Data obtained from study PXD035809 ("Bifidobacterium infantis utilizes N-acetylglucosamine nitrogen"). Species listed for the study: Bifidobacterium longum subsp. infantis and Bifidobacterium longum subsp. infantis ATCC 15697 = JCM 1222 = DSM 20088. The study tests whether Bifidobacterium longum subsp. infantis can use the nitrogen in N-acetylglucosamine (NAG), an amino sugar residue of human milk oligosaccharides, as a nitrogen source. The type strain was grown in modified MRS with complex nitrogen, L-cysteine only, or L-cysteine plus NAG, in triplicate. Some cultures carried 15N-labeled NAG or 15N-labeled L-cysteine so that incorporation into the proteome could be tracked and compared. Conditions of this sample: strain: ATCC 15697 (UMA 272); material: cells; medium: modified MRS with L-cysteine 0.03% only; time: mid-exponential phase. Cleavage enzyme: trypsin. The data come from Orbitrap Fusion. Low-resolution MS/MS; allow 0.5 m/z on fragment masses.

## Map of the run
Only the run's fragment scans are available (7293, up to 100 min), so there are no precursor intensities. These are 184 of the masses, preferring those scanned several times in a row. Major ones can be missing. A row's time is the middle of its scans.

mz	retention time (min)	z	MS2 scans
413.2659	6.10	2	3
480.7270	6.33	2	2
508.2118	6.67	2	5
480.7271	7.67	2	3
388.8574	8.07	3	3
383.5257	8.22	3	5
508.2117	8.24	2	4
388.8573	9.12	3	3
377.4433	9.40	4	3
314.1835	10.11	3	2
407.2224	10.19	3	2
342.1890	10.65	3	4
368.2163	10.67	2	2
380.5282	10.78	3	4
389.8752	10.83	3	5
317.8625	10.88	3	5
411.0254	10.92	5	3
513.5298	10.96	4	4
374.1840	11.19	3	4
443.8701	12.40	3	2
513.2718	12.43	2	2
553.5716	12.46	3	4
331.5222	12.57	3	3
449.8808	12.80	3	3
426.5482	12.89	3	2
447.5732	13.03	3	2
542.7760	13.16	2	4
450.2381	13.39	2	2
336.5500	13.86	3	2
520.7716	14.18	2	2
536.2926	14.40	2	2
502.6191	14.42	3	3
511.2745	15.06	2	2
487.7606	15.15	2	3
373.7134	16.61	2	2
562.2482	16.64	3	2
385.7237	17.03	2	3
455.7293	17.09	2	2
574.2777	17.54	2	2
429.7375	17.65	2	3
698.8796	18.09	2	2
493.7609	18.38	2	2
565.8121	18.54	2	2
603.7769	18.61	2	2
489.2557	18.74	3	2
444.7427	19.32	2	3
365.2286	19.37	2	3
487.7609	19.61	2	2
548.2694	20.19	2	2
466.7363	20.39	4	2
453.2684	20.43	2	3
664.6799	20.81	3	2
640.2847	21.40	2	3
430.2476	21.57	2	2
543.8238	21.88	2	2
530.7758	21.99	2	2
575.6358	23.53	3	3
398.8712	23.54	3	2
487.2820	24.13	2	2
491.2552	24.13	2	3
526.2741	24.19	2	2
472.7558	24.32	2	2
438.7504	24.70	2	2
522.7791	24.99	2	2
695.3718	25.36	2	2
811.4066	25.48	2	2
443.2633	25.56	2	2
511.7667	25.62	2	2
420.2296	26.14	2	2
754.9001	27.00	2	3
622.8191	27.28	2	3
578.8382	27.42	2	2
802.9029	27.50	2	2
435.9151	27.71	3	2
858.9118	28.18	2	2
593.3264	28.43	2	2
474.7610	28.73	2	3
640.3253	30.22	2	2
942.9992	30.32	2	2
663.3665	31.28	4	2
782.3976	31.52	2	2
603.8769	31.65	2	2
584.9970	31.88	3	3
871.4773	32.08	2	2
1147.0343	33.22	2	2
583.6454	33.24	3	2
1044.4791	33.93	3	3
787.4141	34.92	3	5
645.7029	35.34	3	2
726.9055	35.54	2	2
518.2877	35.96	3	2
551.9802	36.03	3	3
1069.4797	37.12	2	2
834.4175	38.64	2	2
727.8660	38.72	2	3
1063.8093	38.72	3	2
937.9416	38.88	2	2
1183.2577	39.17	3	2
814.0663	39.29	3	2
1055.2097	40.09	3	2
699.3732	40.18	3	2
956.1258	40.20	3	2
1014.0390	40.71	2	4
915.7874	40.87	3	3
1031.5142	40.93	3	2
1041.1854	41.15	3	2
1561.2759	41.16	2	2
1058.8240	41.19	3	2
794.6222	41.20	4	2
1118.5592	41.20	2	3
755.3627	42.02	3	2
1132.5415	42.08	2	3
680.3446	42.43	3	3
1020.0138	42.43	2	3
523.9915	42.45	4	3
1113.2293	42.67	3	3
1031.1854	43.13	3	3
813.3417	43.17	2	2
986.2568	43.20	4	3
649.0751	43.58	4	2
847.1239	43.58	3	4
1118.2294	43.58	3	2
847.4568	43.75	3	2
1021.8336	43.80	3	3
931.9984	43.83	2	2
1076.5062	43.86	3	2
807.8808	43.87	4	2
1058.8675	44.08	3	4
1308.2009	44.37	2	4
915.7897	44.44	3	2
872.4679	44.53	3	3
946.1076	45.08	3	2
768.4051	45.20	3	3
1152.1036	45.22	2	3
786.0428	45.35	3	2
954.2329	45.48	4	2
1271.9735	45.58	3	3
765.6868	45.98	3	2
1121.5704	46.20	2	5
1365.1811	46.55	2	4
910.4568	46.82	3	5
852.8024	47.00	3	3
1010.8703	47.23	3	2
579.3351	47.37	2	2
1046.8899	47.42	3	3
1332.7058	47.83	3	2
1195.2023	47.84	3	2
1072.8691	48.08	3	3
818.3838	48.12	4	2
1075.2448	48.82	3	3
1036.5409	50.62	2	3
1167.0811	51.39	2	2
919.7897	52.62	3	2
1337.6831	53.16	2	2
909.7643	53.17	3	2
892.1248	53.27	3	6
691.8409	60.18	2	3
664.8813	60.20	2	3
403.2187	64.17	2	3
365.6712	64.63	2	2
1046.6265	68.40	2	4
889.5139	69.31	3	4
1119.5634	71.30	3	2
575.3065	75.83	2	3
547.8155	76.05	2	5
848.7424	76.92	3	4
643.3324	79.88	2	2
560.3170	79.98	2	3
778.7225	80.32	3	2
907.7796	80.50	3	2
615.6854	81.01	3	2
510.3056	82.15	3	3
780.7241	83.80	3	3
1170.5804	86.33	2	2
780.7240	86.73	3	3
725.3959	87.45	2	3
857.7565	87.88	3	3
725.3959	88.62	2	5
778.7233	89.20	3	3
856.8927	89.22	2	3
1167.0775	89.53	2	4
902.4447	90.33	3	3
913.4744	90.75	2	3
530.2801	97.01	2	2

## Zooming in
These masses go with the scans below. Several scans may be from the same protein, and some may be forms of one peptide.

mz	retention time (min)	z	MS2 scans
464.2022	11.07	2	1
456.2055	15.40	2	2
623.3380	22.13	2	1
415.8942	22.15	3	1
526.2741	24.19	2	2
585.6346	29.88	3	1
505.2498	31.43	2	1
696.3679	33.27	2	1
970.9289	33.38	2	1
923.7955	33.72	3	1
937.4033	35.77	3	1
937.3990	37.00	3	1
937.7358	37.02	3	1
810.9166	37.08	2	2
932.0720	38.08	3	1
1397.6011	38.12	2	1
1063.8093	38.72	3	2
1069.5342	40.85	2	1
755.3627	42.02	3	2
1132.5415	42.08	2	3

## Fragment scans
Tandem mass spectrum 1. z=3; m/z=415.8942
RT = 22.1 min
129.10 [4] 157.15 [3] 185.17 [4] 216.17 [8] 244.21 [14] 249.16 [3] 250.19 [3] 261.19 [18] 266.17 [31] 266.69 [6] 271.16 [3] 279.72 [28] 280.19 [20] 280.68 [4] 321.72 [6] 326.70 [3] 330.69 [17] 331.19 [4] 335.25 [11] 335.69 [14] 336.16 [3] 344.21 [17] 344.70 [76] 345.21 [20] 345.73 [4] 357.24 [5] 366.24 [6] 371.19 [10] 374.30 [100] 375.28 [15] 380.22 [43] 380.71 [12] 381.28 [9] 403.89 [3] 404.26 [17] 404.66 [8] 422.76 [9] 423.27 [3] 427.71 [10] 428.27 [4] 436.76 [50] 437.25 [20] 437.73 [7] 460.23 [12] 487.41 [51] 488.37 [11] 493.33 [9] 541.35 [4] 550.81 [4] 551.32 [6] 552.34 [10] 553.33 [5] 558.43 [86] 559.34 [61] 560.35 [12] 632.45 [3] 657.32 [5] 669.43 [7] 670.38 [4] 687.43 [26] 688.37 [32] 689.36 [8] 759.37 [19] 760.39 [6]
Assignment: SKEDVEALINK (very high)
Source protein: Glutamine synthetase (Blon_1893, B7GTQ8)
Peak identities:
374.30	y3
558.43	y5
487.41	y4
436.76	b8^2+
380.22	b7^2+
688.37	b6
279.72	y5^2+
687.43	y6
345.21	b3
759.37	b7
261.19	y2
344.21	y6^2+
375.28	y3 iso1
244.21	y4^2+ or y2-NH3
460.23	b4
488.37	y4 iso1
335.25	y6-H2O^2+
427.71	b8-H2O^2+
371.19	b7-H2O^2+
493.33	b9^2+
216.17	b2
689.36	b6 iso1
669.43	y6-H2O
760.39	b7 iso1
357.24	y3-NH3
129.10	y1-H2O

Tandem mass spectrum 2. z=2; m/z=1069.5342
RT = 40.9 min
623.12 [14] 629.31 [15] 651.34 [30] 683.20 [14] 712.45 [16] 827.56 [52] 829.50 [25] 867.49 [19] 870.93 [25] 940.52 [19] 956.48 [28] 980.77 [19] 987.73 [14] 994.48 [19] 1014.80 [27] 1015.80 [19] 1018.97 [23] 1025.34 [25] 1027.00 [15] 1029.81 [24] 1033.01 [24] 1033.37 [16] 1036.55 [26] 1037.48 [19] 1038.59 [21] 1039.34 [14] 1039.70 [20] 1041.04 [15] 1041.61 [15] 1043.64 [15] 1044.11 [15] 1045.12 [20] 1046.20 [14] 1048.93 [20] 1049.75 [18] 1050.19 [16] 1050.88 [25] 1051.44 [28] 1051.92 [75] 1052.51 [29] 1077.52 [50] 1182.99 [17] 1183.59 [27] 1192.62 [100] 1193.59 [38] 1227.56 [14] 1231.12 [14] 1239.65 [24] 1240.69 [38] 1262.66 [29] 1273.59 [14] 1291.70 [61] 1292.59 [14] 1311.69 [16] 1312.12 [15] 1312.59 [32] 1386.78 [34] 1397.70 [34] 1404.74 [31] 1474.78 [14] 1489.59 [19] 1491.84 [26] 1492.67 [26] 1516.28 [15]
Assignment: TLDVAFSIVDPLTDEPYSR (very high)
Source protein: Glutamine synthetase (Blon_1893, B7GTQ8)
Peak identities:
1192.62	y10
1291.70	y11
1077.52	y9
1193.59	y10 iso1
1404.74	y12
651.34	y5
1492.67	y13 iso1
1491.84	y13
829.50	b8-H2O
867.49	y7
629.31	b6-H2O
1043.64	b10-H2O
1474.78	y13-NH3
1292.59	y11 iso1

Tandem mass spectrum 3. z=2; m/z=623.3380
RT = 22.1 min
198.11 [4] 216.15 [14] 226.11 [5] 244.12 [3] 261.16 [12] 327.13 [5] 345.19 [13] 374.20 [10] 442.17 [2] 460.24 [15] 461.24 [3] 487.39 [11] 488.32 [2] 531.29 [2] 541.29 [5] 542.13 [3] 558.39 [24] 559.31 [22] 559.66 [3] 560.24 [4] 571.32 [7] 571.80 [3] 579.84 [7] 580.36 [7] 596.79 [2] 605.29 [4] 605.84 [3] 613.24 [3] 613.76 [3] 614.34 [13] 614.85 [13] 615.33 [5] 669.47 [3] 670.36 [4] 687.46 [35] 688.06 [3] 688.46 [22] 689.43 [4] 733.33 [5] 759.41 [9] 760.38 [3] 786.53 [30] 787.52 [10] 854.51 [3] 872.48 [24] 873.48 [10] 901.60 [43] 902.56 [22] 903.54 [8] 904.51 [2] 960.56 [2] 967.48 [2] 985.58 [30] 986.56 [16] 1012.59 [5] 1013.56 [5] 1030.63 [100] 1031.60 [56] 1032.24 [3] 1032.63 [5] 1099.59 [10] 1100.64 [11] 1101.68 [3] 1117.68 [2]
The same neutral mass as scan 1, in a different charge state and at about the same time. Shared peaks include scan 1's b3, b4, b7, y2, y3, y4, y5 and y6.
Assignment: SKEDVEALINK (very high)
Source protein: Glutamine synthetase (Blon_1893, B7GTQ8)
Peak identities:
1030.63	y9
1031.60	y9 iso1
901.60	y8
687.46	y6
985.58	b9
786.53	y7
558.39	y5
872.48	b8
902.56	y8 iso1
986.56	b9 iso1
460.24	b4
216.15	b2
345.19	b3
614.34	parent-H2O^2+
261.16	y2
487.39	y4
787.52	y7 iso1
374.20	y3
1099.59	b10
873.48	b8 iso1
759.41	b7
579.84	y10^2+
1013.56	y9-NH3
327.13	b3-H2O
1012.59	y9-H2O
198.11	b2-H2O
760.38	b7 iso1
244.12	y2-NH3
669.47	y6-H2O
854.51	b8-H2O
461.24	b4 iso1
531.29	a5
442.17	b4-H2O
488.32	y4 iso1
967.48	b9-H2O

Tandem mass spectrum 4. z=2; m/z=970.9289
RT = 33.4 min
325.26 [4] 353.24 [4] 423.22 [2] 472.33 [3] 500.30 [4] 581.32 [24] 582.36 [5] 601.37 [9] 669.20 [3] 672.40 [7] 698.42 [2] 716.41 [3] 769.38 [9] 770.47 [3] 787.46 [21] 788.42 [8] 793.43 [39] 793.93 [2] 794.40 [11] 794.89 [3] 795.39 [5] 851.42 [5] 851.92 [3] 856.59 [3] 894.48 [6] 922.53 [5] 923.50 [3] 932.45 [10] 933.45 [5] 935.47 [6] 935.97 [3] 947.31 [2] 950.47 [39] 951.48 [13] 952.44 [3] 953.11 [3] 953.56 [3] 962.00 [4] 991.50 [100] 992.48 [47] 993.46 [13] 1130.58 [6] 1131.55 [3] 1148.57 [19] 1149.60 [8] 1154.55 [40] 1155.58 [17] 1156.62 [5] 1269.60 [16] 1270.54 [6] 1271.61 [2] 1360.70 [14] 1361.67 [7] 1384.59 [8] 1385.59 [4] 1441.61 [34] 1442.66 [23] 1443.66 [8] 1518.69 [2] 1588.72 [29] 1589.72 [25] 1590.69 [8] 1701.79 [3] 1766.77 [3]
Assignment: APAIFGDDYPTPDGTC[+45.9877]VR (high)
Source protein: UDP-glucose 4-epimerase (Blon_0538, B7GP39)
Peak identities:
991.50	y9
992.48	y9 iso1
1154.55	y10
793.43	y7
950.47	b9
1441.61	y13
1588.72	y14
1589.72	y14 iso1
581.32	y5
1442.66	y13 iso1
787.46	b8
1148.57	b11
1155.58	y10 iso1
1269.60	y11
1360.70	b13
951.48	b9 iso1
932.45	b9-H2O
769.38	b8-H2O
1384.59	y12
788.42	b8 iso1
1149.60	b11 iso1
672.40	b7
1361.67	b13 iso1
1270.54	y11 iso1
1130.58	b11-H2O
894.48	y8
935.47	y17^2+
851.42	y15^2+
922.53	a9
933.45	b9-H2O iso1
582.36	y5 iso1
325.26	a4
500.30	b5
1385.59	y12 iso1
962.00	parent-H2O^2+
353.24	b4
794.89	y14^2+
1766.77	b17
1131.55	b11-H2O iso1
472.33	a5
1701.79	y15
770.47	b8-H2O iso1
1518.69	b15
423.22	y3

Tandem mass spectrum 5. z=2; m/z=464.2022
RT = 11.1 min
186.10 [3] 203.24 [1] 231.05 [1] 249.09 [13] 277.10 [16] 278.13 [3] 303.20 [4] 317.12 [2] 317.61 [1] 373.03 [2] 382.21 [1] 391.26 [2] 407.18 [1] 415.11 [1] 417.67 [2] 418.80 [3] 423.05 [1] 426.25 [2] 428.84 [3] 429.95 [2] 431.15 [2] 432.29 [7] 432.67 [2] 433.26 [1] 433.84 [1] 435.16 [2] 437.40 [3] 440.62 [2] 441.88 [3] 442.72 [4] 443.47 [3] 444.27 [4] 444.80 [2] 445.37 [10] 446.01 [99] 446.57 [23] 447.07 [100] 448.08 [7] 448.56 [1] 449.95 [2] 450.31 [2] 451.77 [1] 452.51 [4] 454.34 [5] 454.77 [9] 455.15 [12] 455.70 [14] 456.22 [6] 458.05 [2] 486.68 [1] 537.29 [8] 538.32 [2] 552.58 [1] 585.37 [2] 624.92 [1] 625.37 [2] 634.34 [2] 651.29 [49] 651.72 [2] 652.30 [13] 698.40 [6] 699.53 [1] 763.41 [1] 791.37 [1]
Assignment: FENSM[+15.9949]QR (high)
Source protein: Glutamine synthetase (Blon_1893, B7GTQ8)
Peak identities:
651.29	y5
277.10	b2
249.09	a2
455.15	parent-H2O^2+
537.29	y4
432.29	y3-H2O
303.20	y2
634.34	y5-NH3
450.31	y3
538.32	y4 iso1

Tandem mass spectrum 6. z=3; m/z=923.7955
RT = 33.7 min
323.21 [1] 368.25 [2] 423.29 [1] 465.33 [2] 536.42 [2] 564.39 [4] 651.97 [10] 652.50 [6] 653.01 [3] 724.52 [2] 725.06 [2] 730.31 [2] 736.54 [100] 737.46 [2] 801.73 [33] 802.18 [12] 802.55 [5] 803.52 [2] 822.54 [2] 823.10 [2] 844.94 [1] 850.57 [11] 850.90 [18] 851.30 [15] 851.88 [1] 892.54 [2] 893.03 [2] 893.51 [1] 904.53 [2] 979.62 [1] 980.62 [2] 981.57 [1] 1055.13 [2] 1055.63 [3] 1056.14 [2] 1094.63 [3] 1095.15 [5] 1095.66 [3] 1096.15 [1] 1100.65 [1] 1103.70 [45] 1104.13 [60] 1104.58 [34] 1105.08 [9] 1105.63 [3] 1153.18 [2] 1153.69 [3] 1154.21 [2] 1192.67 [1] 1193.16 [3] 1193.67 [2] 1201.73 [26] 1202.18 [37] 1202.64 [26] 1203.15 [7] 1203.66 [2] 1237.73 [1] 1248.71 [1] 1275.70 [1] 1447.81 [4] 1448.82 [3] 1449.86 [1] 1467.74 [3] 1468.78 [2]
Assignment: GYFPVPPIDHTQDLRDDMVANLQK (high)
Source protein: Glutamine synthetase (Blon_1893, B7GTQ8)
Peak identities:
1103.70	y19^2+
801.73	y21^3+
1201.73	y21^2+
850.90	y22^3+
651.97	y11^2+
564.39	b5
1094.63	y19-H2O^2+
1467.74	b13
892.54	y15^2+
1153.18	y20^2+
1468.78	b13 iso1
465.33	b4
1055.13	y18^2+

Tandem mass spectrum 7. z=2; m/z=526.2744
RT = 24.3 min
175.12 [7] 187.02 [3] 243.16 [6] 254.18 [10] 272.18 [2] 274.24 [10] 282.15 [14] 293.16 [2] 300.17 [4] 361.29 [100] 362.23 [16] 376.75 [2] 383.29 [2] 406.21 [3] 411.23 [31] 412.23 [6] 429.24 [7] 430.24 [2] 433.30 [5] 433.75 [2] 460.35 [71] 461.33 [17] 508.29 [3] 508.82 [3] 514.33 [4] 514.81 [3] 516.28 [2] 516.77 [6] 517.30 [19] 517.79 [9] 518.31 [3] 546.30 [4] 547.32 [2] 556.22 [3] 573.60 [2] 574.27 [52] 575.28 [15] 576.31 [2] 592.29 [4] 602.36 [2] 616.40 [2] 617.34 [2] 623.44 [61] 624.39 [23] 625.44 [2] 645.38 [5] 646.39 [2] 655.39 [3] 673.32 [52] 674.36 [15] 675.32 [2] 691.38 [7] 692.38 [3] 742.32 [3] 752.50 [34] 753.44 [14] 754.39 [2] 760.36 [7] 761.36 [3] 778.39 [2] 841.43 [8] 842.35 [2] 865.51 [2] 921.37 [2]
Assignment: EGIEYVSVR (very high)
Source protein: Glutamine synthetase (Blon_1893, B7GTQ8)
Peak identities:
361.29	y3
460.35	y4
623.44	y5
673.32	b6-H2O
574.27	b5-H2O
752.50	y6
411.23	b4-H2O
624.39	y5 iso1
517.30	parent-H2O^2+
461.33	y4 iso1
362.23	y3 iso1
674.36	b6-H2O iso1
575.28	b5-H2O iso1
753.44	y6 iso1
282.15	b3-H2O
274.24	y2
691.38	b6
760.36	b7-H2O
175.12	y1
429.24	b4
412.23	b4-H2O iso1
433.30	y7^2+
300.17	b3
592.29	b5
692.38	b6 iso1
761.36	b7-H2O iso1
187.02	b2
778.39	b7
865.51	y7
430.24	b4 iso1
272.18	a3

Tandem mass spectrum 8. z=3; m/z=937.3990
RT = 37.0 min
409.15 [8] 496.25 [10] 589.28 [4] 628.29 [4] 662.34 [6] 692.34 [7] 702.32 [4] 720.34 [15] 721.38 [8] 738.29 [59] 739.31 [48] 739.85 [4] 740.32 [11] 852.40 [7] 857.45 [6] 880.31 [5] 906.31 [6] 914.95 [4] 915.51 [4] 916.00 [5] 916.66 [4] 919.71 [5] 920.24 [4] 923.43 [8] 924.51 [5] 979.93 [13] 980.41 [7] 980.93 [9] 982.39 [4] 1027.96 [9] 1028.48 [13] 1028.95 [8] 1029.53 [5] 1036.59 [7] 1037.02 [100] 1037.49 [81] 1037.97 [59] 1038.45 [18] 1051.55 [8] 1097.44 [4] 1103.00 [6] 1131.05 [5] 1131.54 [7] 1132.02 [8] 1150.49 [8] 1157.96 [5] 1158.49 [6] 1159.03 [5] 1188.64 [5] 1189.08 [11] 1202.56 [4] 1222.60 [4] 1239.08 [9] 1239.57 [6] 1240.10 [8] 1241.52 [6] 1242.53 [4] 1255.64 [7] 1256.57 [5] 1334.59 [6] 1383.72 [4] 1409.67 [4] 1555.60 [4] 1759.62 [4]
Assignment: DAFTDGMPFDGSSVQGFQAINESDM[+15.9949]K (very high)
Source protein: Glutamine synthetase (Blon_1893, B7GTQ8)
Peak identities:
738.29	b7
739.31	y6
720.34	b7-H2O
496.25	y4
1239.08	y23^2+
923.43	y8
1051.55	y9
721.38	b7-H2O iso1
409.15	y3
1036.59	b20^2+
692.34	y12^2+
1255.64	y11
852.40	y7
1241.52	b12
857.45	y16^2+
1131.05	y21^2+
1256.57	y11 iso1
924.51	y8 iso1
880.31	b17^2+
1157.96	b22^2+
1188.64	y22^2+
982.39	b9
914.95	y17^2+
1097.44	b10
1759.62	b17
1242.53	b12 iso1
1409.67	b14-H2O
1383.72	y12
1555.60	b15
628.29	y11^2+
589.28	b6-H2O

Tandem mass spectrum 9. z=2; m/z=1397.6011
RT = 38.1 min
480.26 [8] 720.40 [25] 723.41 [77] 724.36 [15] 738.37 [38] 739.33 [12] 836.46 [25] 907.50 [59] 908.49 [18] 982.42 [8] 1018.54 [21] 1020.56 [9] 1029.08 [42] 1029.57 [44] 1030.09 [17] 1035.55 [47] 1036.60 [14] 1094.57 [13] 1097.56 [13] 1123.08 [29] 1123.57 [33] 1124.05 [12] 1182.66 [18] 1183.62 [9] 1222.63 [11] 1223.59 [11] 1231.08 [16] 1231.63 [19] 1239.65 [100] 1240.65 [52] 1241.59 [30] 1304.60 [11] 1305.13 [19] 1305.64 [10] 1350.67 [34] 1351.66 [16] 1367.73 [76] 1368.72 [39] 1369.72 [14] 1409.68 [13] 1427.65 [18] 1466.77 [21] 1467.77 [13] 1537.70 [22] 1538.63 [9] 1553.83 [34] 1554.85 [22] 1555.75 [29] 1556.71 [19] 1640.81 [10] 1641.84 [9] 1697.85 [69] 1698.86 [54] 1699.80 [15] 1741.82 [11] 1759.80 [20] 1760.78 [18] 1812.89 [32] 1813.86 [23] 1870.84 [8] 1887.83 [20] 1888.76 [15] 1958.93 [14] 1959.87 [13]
Against scan 8, the neutral mass is about 15.99 Da lighter. Recurring here: that scan's b7, b9, b10, b15 and b17. Moved by the same mass: that scan's y4 to 480.26, y6 to 723.41, y7 to 836.46, y8 to 907.50, y9 to 1035.55.
Assignment: DAFTDGMPFDGSSVQGFQAINESDMK (very high)
Source protein: Glutamine synthetase (Blon_1893, B7GTQ8)
Peak identities:
1239.65	y11
723.41	y6
1367.73	y12
1697.85	y16
907.50	y8
1698.86	y16 iso1
1240.65	y11 iso1
1035.55	y9
1029.08	y19^2+
1368.72	y12 iso1
738.37	b7
1553.83	y14
1350.67	y12-NH3
1812.89	y17
1555.75	b15
1123.08	y21^2+
720.40	b7-H2O
836.46	y7
1813.86	y17 iso1
1554.85	y14 iso1
1537.70	b15-H2O
1466.77	y13
1018.54	y9-NH3
1887.83	b18
1759.80	b17
1556.71	b15 iso1
1760.78	b17 iso1
1427.65	b14
908.49	y8 iso1
1182.66	y10
1351.66	y12-NH3 iso1
1231.08	y23^2+
1888.76	b18 iso1
724.36	y6 iso1
1036.60	y9 iso1
1958.93	b19
1409.68	b14-H2O
1467.77	y13 iso1
1094.57	y20^2+
1097.56	b10
739.33	b7 iso1
1304.60	y24^2+
1222.63	y11-NH3
1741.82	b17-H2O
1640.81	y15
1538.63	b15-H2O iso1
1183.62	y10 iso1
1641.84	y15 iso1
480.26	y4
1870.84	b18-NH3
982.42	b9

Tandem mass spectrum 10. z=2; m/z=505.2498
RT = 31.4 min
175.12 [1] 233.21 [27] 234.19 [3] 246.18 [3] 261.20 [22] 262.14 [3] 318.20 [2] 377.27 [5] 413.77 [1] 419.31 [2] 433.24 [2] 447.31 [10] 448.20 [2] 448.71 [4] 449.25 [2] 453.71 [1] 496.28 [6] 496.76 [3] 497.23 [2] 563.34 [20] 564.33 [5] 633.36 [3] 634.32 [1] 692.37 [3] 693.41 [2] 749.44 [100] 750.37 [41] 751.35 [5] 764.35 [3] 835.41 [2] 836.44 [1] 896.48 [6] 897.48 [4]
Assignment: LFGEWMAR (very high)
Source protein: UDP-glucose 4-epimerase (Blon_0538, B7GP39)
Peak identities:
749.44	y6
750.37	y6 iso1
233.21	a2
261.20	b2
563.34	y4
447.31	b4
896.48	y7
496.28	parent-H2O^2+
564.33	y4 iso1
377.27	y3
448.71	y7^2+
897.48	y7 iso1
692.37	y5
633.36	b5
246.18	y2
764.35	b6
318.20	b3
835.41	b7
448.20	b4 iso1
693.41	y5 iso1
836.44	b7 iso1
634.32	b5 iso1

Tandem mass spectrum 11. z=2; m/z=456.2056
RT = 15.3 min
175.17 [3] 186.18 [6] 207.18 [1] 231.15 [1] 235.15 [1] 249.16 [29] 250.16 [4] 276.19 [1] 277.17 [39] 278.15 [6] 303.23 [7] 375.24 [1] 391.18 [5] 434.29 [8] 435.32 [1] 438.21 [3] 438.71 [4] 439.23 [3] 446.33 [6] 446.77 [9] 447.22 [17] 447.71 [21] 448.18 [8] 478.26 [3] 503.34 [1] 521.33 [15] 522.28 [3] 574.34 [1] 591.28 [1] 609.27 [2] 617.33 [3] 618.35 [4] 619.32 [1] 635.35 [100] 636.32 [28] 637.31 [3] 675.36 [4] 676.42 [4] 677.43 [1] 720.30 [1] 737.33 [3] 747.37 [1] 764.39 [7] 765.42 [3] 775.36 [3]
Against scan 5, the neutral mass is about 15.99 Da lighter. The peaks in common include that scan's b2 and y2. Moved by the same mass: scan 5's y3 to 434.29, y4 to 521.33, y5 to 635.35.
Assignment: FENSMQR (very high)
Source protein: Glutamine synthetase (Blon_1893, B7GTQ8)
Peak identities:
635.35	y5
277.17	b2
249.16	a2
636.32	y5 iso1
447.22	parent-H2O^2+
521.33	y4
434.29	y3
303.23	y2
764.39	y6
391.18	b3
618.35	y5-NH3
522.28	y4 iso1
737.33	b6
175.17	y1
765.42	y6 iso1
617.33	y5-H2O
478.26	b4
609.27	b5
619.32	y5-NH3 iso1
435.32	y3 iso1
591.28	b5-H2O

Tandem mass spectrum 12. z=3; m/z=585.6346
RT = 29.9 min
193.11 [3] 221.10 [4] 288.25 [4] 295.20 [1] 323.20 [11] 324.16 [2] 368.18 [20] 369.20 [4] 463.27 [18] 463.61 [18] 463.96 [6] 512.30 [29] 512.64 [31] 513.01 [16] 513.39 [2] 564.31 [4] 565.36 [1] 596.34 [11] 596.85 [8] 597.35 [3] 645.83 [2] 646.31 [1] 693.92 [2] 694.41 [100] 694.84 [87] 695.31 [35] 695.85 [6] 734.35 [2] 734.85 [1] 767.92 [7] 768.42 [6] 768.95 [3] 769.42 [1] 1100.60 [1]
Compared with scan 6, the neutral mass is about 1014.48 Da lighter. Shared peaks include that scan's b5. Moved by the same mass, divided by the ion's charge: that scan's y19^2+ to 596.34 (y10^2+ here), y21^2+ to 694.41 (y12^2+ here), y21^3+ to 463.27 (y12^3+ here), y22^3+ to 512.64 (y13^3+ here).
Assignment: GYFPVPPIDHTQDLR (high)
Source protein: Glutamine synthetase (Blon_1893, B7GTQ8)
Peak identities:
694.41	y12^2+
512.64	y13^3+
368.18	b3
463.27	y12^3+
596.34	y10^2+
767.92	y13^2+
369.20	b3 iso1
221.10	b2
564.31	b5
288.25	y2
193.11	a2
734.35	b13^2+
565.36	b5 iso1

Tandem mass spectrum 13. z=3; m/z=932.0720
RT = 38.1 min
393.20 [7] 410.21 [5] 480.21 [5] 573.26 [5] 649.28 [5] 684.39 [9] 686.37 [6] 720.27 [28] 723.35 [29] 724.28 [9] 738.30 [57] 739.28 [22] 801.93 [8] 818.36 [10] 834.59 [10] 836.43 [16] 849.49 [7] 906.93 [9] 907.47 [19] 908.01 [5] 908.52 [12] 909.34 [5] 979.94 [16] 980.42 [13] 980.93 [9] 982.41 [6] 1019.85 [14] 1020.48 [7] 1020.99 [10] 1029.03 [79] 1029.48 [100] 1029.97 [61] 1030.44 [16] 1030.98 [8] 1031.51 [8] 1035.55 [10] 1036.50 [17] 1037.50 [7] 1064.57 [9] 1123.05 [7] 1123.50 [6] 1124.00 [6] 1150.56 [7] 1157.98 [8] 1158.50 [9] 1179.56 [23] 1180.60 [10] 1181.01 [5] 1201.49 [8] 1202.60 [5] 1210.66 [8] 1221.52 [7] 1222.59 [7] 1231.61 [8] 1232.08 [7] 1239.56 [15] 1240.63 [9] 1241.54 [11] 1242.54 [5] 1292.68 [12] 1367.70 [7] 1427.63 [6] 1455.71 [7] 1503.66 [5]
Same neutral mass as scan 9, at another charge and at about the same time. Recurring here: that scan's y6, y7, y8, y9, y11, y12, y19^2+ and y21^2+.
Assignment: DAFTDGMPFDGSSVQGFQAINESDMK (very high)
Source protein: Glutamine synthetase (Blon_1893, B7GTQ8)
Peak identities:
1029.03	y19^2+
738.30	b7
723.35	y6
720.27	b7-H2O
739.28	b7 iso1
907.47	y8
1036.50	b20^2+
836.43	y7
979.94	b19^2+
1239.56	y11
1241.54	b12
1035.55	y9
818.36	y7-H2O or b8-NH3
1240.63	y11 iso1
724.28	y6 iso1
1158.50	b22^2+
684.39	y12^2+
906.93	y17^2+
1201.49	b23^2+
393.20	y3
849.49	y16^2+
1123.05	y21^2+
1367.70	y12
1221.52	y11-H2O
982.41	b9
1427.63	b14
1181.01	y22^2+
480.21	y4
1242.54	b12 iso1

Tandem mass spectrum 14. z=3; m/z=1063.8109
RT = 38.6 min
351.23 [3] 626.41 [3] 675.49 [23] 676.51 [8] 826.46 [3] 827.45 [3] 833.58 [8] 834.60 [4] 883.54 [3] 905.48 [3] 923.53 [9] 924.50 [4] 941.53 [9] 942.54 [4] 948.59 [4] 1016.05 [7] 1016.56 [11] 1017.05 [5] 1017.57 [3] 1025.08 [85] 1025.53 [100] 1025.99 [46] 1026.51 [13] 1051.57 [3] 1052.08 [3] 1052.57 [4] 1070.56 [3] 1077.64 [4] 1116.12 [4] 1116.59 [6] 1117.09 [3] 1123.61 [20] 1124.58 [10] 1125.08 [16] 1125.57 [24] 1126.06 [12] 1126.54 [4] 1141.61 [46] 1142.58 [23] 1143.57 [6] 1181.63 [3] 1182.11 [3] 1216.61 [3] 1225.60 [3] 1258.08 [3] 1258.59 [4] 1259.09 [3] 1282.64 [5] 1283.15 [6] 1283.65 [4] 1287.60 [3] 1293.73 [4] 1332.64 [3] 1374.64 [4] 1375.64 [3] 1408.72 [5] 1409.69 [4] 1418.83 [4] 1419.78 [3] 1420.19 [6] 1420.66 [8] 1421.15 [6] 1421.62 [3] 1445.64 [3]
Assignment: SFYEVDSIEAPWNSGVDSEEDGTPNIGFK (very high)
Source protein: Glutamine synthetase (Blon_1893, B7GTQ8)
Peak identities:
1025.08	y19^2+
1141.61	b10
1142.58	b10 iso1
675.49	y6
1123.61	b10-H2O
1125.08	y21^2+
1124.58	b10-H2O iso1
923.53	b8-H2O
941.53	b8
833.58	y8
676.51	y6 iso1
1420.19	b26^2+
1408.72	y13
1282.64	y24^2+
948.59	y9
942.54	b8 iso1
1052.57	b9-H2O
1077.64	y10
834.60	y8 iso1
1409.69	y13 iso1
1293.73	y12
924.50	b8-H2O iso1
1070.56	b9
826.46	y16^2+
1181.63	y22^2+
351.23	y3
626.41	b5
883.54	y17^2+
1258.08	b23^2+

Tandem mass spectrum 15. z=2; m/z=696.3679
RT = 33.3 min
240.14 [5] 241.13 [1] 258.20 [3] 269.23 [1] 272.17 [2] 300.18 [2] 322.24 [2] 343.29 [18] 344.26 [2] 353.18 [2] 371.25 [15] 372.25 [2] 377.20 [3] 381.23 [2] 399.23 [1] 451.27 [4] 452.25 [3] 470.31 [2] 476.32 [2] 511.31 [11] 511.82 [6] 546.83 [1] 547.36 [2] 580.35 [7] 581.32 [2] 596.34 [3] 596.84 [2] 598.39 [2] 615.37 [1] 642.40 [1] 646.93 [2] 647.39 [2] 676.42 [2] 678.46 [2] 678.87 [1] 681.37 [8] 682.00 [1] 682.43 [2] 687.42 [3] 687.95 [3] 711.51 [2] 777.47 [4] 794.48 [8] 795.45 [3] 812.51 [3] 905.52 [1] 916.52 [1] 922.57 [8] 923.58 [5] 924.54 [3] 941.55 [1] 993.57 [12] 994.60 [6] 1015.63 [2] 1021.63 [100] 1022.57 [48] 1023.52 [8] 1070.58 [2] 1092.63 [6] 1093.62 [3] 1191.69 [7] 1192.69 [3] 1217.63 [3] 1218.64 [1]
Assignment: VTGLPFTEAVMAR (very high)
Source protein: UDP-glucose 4-epimerase (Blon_0538, B7GP39)
Peak identities:
1021.63	y9
1022.57	y9 iso1
343.29	a4
371.25	b4
511.31	y9^2+
1191.69	y11
240.14	b3-H2O
777.47	y7
451.27	b5-NH3
687.42	parent-H2O^2+
596.34	y11^2+
377.20	y3
1192.69	y11 iso1
1217.63	b12
258.20	b3
676.42	y6
1015.63	b10
547.36	y5
646.93	y12^2+
476.32	y4
372.25	b4 iso1
1218.64	b12 iso1
615.37	b6
916.52	b9

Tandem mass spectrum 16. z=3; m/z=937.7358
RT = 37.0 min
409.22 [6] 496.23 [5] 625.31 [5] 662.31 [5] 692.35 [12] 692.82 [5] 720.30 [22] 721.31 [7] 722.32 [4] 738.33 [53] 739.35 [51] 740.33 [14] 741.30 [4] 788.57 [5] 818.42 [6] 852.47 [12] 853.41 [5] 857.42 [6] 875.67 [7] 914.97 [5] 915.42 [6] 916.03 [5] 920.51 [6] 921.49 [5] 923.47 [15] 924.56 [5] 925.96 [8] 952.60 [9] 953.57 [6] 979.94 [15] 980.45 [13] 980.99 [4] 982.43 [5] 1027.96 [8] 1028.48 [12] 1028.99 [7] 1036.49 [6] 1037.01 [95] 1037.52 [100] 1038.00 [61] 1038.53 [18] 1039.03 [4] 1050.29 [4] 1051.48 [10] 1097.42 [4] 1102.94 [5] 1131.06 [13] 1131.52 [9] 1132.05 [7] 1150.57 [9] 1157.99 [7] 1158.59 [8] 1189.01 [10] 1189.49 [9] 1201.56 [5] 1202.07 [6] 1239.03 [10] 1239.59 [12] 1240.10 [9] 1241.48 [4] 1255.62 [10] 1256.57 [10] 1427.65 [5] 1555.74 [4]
Assignment: DAFTDGMPFDGSSVQGFQAINESDM[+15.9949]K as its M+1 isotope (very high)
Source protein: Glutamine synthetase (Blon_1893, B7GTQ8)
Peak identities:
738.33	b7
739.35	y6
720.30	b7-H2O
923.47	y8
740.33	y6 iso1
1131.06	y21^2+
692.35	y12^2+
852.47	y7
1239.03	y23^2+
1255.62	y11
1051.48	y9
1256.57	y11 iso1
1157.99	b22^2+
1036.49	b20^2+
409.22	y3
857.42	y16^2+
853.41	y7 iso1
1201.56	b23^2+
982.43	b9
496.23	y4
1427.65	b14
625.31	y5
924.56	y8 iso1
914.97	y17^2+
1097.42	b10
1555.74	b15
1241.48	b12

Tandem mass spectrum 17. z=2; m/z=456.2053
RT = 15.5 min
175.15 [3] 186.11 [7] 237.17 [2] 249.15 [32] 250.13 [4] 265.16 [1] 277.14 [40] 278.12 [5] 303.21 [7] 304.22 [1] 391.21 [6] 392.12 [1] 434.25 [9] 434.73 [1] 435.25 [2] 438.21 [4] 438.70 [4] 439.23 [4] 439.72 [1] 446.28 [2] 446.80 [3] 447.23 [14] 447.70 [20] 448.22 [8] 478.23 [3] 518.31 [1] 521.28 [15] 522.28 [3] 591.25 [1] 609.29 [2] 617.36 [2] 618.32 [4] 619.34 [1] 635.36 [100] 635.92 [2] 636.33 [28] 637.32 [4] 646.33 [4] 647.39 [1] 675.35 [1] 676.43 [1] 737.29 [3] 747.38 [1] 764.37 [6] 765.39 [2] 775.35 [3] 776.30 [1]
The same precursor as scan 11 and at about the same time. Recurring here: scan 11's b5, b6, y1, y2, y3, y4, y5 and y6.
Assignment: FENSMQR (very high)
Source protein: Glutamine synthetase (Blon_1893, B7GTQ8)
Peak identities:
635.36	y5
277.14	b2
249.15	a2
521.28	y4
447.23	parent-H2O^2+
434.25	y3
303.21	y2
764.37	y6
391.21	b3
618.32	y5-NH3
522.28	y4 iso1
478.23	b4
175.15	y1
737.29	b6
617.36	y5-H2O
609.29	b5
765.39	y6 iso1
619.34	y5-NH3 iso1
392.12	b3 iso1

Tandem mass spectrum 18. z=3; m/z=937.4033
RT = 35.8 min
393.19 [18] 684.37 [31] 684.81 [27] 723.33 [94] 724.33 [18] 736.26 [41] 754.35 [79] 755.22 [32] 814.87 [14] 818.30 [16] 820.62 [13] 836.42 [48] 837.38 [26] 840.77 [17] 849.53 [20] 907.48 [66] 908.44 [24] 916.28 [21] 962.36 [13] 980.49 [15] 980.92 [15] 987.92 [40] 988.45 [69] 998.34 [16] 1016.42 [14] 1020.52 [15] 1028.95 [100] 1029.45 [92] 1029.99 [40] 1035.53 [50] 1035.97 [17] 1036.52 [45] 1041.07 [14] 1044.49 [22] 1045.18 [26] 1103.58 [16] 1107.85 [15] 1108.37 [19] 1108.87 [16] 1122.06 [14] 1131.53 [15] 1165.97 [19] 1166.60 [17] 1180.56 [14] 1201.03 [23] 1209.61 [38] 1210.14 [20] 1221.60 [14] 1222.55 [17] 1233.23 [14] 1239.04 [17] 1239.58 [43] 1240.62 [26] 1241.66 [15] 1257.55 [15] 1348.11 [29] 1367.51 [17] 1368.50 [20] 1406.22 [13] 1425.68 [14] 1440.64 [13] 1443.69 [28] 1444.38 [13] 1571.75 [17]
Relative to scan 13, the neutral mass is about 15.99 Da heavier. Recurring here: that scan's y6, y7, y8, y9, y11, y12^2+, y16^2+ and y19^2+. Shifted by that mass, divided by the ion's charge: scan 13's b7 to 754.35, b9 to 998.34, b12 to 1257.55, b14 to 1443.69, b19^2+ to 987.92.
Assignment: DAFTDGM[+15.9949]PFDGSSVQGFQAINESDMK (very high)
Source protein: Glutamine synthetase (Blon_1893, B7GTQ8)
Peak identities:
1028.95	y19^2+
723.33	y6
754.35	b7
907.48	y8
1035.53	y9
836.42	y7
1239.58	y11
736.26	b7-H2O
987.92	b19^2+
1209.61	b23^2+
755.22	b7 iso1
684.37	y12^2+
1348.11	y25^2+
1443.69	b14
1240.62	y11 iso1
837.38	y7 iso1
908.44	y8 iso1
1044.49	b20^2+
849.53	y16^2+
1165.97	b22^2+
724.33	y6 iso1
393.19	y3
1222.55	y11-NH3
1239.04	y23^2+
1571.75	b15
998.34	b9
1257.55	b12
980.92	y18^2+
814.87	b16^2+
1221.60	y11-H2O
1122.06	y21-H2O^2+

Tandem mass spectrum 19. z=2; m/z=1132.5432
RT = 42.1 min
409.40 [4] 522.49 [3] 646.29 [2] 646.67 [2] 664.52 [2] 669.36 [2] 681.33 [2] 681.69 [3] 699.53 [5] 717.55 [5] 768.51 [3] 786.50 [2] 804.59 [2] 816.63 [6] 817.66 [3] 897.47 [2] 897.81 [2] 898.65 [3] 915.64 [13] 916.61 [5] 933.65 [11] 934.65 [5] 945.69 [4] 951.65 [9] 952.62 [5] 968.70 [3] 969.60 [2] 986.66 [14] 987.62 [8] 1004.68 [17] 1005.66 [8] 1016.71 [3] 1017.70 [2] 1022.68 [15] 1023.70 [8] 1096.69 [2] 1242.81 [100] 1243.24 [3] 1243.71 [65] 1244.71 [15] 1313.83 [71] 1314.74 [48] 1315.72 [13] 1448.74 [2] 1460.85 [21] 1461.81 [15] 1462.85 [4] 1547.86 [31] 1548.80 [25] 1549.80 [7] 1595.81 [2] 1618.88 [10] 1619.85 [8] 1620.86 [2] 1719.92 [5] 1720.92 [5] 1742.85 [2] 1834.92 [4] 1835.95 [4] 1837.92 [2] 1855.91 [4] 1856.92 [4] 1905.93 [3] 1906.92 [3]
Assignment: STGIADTASFAPEAEFFIFDK (very high)
Source protein: Glutamine synthetase (Blon_1893, B7GTQ8)
Peak identities:
1242.81	y10
1313.83	y11
1314.74	y11 iso1
1547.86	y13
1548.80	y13 iso1
1460.85	y12
1004.68	b11-H2O
1022.68	b11
1461.81	y12 iso1
933.65	b10-H2O
1618.88	y14
951.65	b10
1619.85	y14 iso1
1005.66	b11-H2O iso1
1023.70	b11 iso1
816.63	y6
934.65	b10-H2O iso1
717.55	b8
1719.92	y15
952.62	b10 iso1
699.53	b8-H2O
1720.92	y15 iso1
1856.92	b18 iso1
409.40	y3
1834.92	y16
1835.95	y16 iso1
945.69	y7
1855.91	b18
1016.71	y8
1905.93	y17
522.49	y4
1906.92	y17 iso1
817.66	y6 iso1
804.59	b9
786.50	b9-H2O
1595.81	b16
1448.74	b15
1017.70	y8 iso1

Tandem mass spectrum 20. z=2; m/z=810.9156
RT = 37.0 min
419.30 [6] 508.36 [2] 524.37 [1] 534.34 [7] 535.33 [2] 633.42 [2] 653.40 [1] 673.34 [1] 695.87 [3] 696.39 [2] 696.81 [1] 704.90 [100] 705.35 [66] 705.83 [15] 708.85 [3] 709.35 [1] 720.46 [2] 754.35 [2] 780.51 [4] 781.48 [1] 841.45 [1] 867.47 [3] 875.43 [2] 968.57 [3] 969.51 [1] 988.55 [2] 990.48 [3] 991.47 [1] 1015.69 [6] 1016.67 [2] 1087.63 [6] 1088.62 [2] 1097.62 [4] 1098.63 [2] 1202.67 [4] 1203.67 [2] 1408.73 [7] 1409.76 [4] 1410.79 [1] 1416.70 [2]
Assignment: LVPDVETSFVDPFR (very high)
Source protein: Glutamine synthetase (Blon_1893, B7GTQ8)
Peak identities:
704.90	y12^2+
1408.73	y12
534.34	y4
419.30	y3
1087.63	b10
1202.67	b11
780.51	y6
1097.62	y9
1409.76	y12 iso1
968.57	y8
695.87	y12-H2O^2+
867.47	y7
633.42	y5
988.55	b9
1203.67	b11 iso1
1088.62	b10 iso1
1098.63	y9 iso1
535.33	y4 iso1
653.40	b6
841.45	b8
524.37	b5
781.48	y6 iso1
969.51	y8 iso1

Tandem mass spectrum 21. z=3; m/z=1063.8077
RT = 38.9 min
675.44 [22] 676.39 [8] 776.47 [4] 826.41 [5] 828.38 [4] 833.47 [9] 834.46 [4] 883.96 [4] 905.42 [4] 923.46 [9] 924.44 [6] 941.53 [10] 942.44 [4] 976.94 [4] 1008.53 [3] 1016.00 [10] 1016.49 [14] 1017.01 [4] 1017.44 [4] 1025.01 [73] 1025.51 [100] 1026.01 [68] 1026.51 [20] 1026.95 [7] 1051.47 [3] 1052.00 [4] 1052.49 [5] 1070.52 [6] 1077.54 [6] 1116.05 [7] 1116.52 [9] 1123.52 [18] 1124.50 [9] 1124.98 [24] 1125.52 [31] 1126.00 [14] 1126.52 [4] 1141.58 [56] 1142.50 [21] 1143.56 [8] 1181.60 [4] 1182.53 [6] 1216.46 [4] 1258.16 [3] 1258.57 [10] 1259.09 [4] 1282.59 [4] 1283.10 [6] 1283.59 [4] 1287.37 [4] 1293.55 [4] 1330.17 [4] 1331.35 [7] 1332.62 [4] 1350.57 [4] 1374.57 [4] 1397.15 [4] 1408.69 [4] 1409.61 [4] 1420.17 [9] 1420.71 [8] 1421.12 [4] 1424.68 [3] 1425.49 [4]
The same precursor as scan 14 and at about the same time. Shared peaks include scan 14's y10, y12, y13, y16^2+, y19^2+, y21^2+, y22^2+ and y24^2+.
Assignment: SFYEVDSIEAPWNSGVDSEEDGTPNIGFK (high)
Source protein: Glutamine synthetase (Blon_1893, B7GTQ8)
Peak identities:
1025.01	y19^2+
1141.58	b10
1124.98	y21^2+
675.44	y6
1142.50	b10 iso1
1123.52	b10-H2O
941.53	b8
1016.00	y19-H2O^2+
1124.50	b10-H2O iso1
923.46	b8-H2O
833.47	y8
1420.17	b26^2+
676.39	y6 iso1
924.44	b8-H2O iso1
1070.52	b9
1077.54	y10
826.41	y16^2+
1293.55	y12
834.46	y8 iso1
776.47	y7
942.44	b8 iso1
1282.59	y24^2+
1409.61	y13 iso1
1408.69	y13
828.38	b7
1181.60	y22^2+
1424.68	b12

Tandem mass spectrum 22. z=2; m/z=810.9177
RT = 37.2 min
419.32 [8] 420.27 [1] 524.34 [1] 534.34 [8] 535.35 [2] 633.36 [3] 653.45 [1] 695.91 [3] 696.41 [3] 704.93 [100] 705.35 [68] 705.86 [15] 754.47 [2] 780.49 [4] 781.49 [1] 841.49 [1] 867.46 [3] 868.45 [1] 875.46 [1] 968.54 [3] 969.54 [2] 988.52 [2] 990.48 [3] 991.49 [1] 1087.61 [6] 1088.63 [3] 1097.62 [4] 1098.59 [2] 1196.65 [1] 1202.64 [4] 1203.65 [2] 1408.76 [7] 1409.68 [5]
Same precursor as scan 20 and at about the same time. Recurring here: that scan's y4, y5, y6, y7, y8, y9, y12 and y12^2+.
Assignment: LVPDVETSFVDPFR (very high)
Source protein: Glutamine synthetase (Blon_1893, B7GTQ8)
Peak identities:
704.93	y12^2+
534.34	y4
419.32	y3
1408.76	y12
1087.61	b10
1409.68	y12 iso1
1202.64	b11
1097.62	y9
780.49	y6
695.91	y12-H2O^2+
968.54	y8
867.46	y7
633.36	y5
1088.63	b10 iso1
1203.65	b11 iso1
1098.59	y9 iso1
988.52	b9
754.47	b7
969.54	y8 iso1
535.35	y4 iso1
653.45	b6
781.49	y6 iso1
524.34	b5
841.49	b8
420.27	y3 iso1
868.45	y7 iso1

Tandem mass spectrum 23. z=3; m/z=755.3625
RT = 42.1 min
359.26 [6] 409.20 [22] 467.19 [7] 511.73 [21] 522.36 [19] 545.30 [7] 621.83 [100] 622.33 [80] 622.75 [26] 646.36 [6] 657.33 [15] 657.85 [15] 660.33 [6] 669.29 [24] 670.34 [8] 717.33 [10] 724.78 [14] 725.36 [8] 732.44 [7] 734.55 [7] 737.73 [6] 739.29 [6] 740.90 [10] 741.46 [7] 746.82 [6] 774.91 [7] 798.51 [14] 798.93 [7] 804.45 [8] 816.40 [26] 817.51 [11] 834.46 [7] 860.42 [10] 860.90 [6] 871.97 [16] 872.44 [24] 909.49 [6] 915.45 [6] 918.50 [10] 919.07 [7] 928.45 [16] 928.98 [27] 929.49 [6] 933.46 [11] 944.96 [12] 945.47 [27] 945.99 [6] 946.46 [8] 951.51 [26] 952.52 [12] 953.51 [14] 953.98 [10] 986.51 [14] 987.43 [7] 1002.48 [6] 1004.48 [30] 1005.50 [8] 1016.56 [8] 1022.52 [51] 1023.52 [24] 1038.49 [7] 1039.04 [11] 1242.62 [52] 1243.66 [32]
Same neutral mass as scan 19, in a different charge state and at about the same time. Recurring here: that scan's b10, b11, y3, y4, y6, y7, y8 and y10.
Assignment: STGIADTASFAPEAEFFIFDK (very high)
Source protein: Glutamine synthetase (Blon_1893, B7GTQ8)
Peak identities:
621.83	y10^2+
1242.62	y10
1022.52	b11
1243.66	y10 iso1
1004.48	b11-H2O
945.47	y7
951.51	b10
816.40	y6
1023.52	b11 iso1
669.29	y5
409.20	y3
511.73	b11^2+
522.36	y4
928.45	b18^2+ or y7-NH3
871.97	b17^2+
657.33	y11^2+
953.51	y17^2+
724.78	b15^2+
798.51	b16^2+ or y6-H2O
952.52	b10 iso1
817.51	y6 iso1
933.46	b10-H2O
860.42	y15^2+
717.33	b8
1016.56	y8
1005.50	b11-H2O iso1
670.34	y5 iso1
804.45	b9
467.19	b10-H2O^2+
545.30	b6
1038.49	y19^2+
359.26	b4
646.36	b7
660.33	b14^2+

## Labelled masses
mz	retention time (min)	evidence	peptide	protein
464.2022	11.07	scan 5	FENSM[+15.9949]QR	Glutamine synthetase (B7GTQ8)
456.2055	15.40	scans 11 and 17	FENSMQR	Glutamine synthetase (B7GTQ8)
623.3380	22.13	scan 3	SKEDVEALINK	Glutamine synthetase (B7GTQ8)
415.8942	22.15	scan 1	SKEDVEALINK	Glutamine synthetase (B7GTQ8)
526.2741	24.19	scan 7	EGIEYVSVR	Glutamine synthetase (B7GTQ8)
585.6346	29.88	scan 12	GYFPVPPIDHTQDLR	Glutamine synthetase (B7GTQ8)
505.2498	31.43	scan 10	LFGEWMAR	UDP-glucose 4-epimerase (B7GP39)
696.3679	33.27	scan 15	VTGLPFTEAVMAR	UDP-glucose 4-epimerase (B7GP39)
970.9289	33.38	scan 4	APAIFGDDYPTPDGTC[+45.9877]VR	UDP-glucose 4-epimerase (B7GP39)
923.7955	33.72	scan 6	GYFPVPPIDHTQDLRDDMVANLQK	Glutamine synthetase (B7GTQ8)
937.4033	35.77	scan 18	DAFTDGM[+15.9949]PFDGSSVQGFQAINESDMK	Glutamine synthetase (B7GTQ8)
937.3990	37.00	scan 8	DAFTDGMPFDGSSVQGFQAINESDM[+15.9949]K	Glutamine synthetase (B7GTQ8)
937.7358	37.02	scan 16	DAFTDGMPFDGSSVQGFQAINESDM[+15.9949]K as its M+1 isotope	Glutamine synthetase (B7GTQ8)
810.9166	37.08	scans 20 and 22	LVPDVETSFVDPFR	Glutamine synthetase (B7GTQ8)
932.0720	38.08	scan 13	DAFTDGMPFDGSSVQGFQAINESDMK	Glutamine synthetase (B7GTQ8)
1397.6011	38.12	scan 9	DAFTDGMPFDGSSVQGFQAINESDMK	Glutamine synthetase (B7GTQ8)
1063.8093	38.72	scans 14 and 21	SFYEVDSIEAPWNSGVDSEEDGTPNIGFK	Glutamine synthetase (B7GTQ8)
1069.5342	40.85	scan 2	TLDVAFSIVDPLTDEPYSR	Glutamine synthetase (B7GTQ8)
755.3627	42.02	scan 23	STGIADTASFAPEAEFFIFDK	Glutamine synthetase (B7GTQ8)
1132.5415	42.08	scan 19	STGIADTASFAPEAEFFIFDK	Glutamine synthetase (B7GTQ8)

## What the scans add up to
- Scans 1, 2, 3, 5, 6, 7, 8, 9, 11, 12, 13, 14, 16, 17, 18, 19, 20, 21, 22 and 23: 10 peptides of Glutamine synthetase (Blon_1893, B7GTQ8). These scans cover residues 6-25, 46-85, 89-107, 122-142, 145-180 and 186-209 of its 478 residues.
- Scans 4, 10 and 15: 3 peptides of UDP-glucose 4-epimerase (Blon_0538, B7GP39). These scans cover residues 150-157, 204-221 and 270-282 of its 337 residues.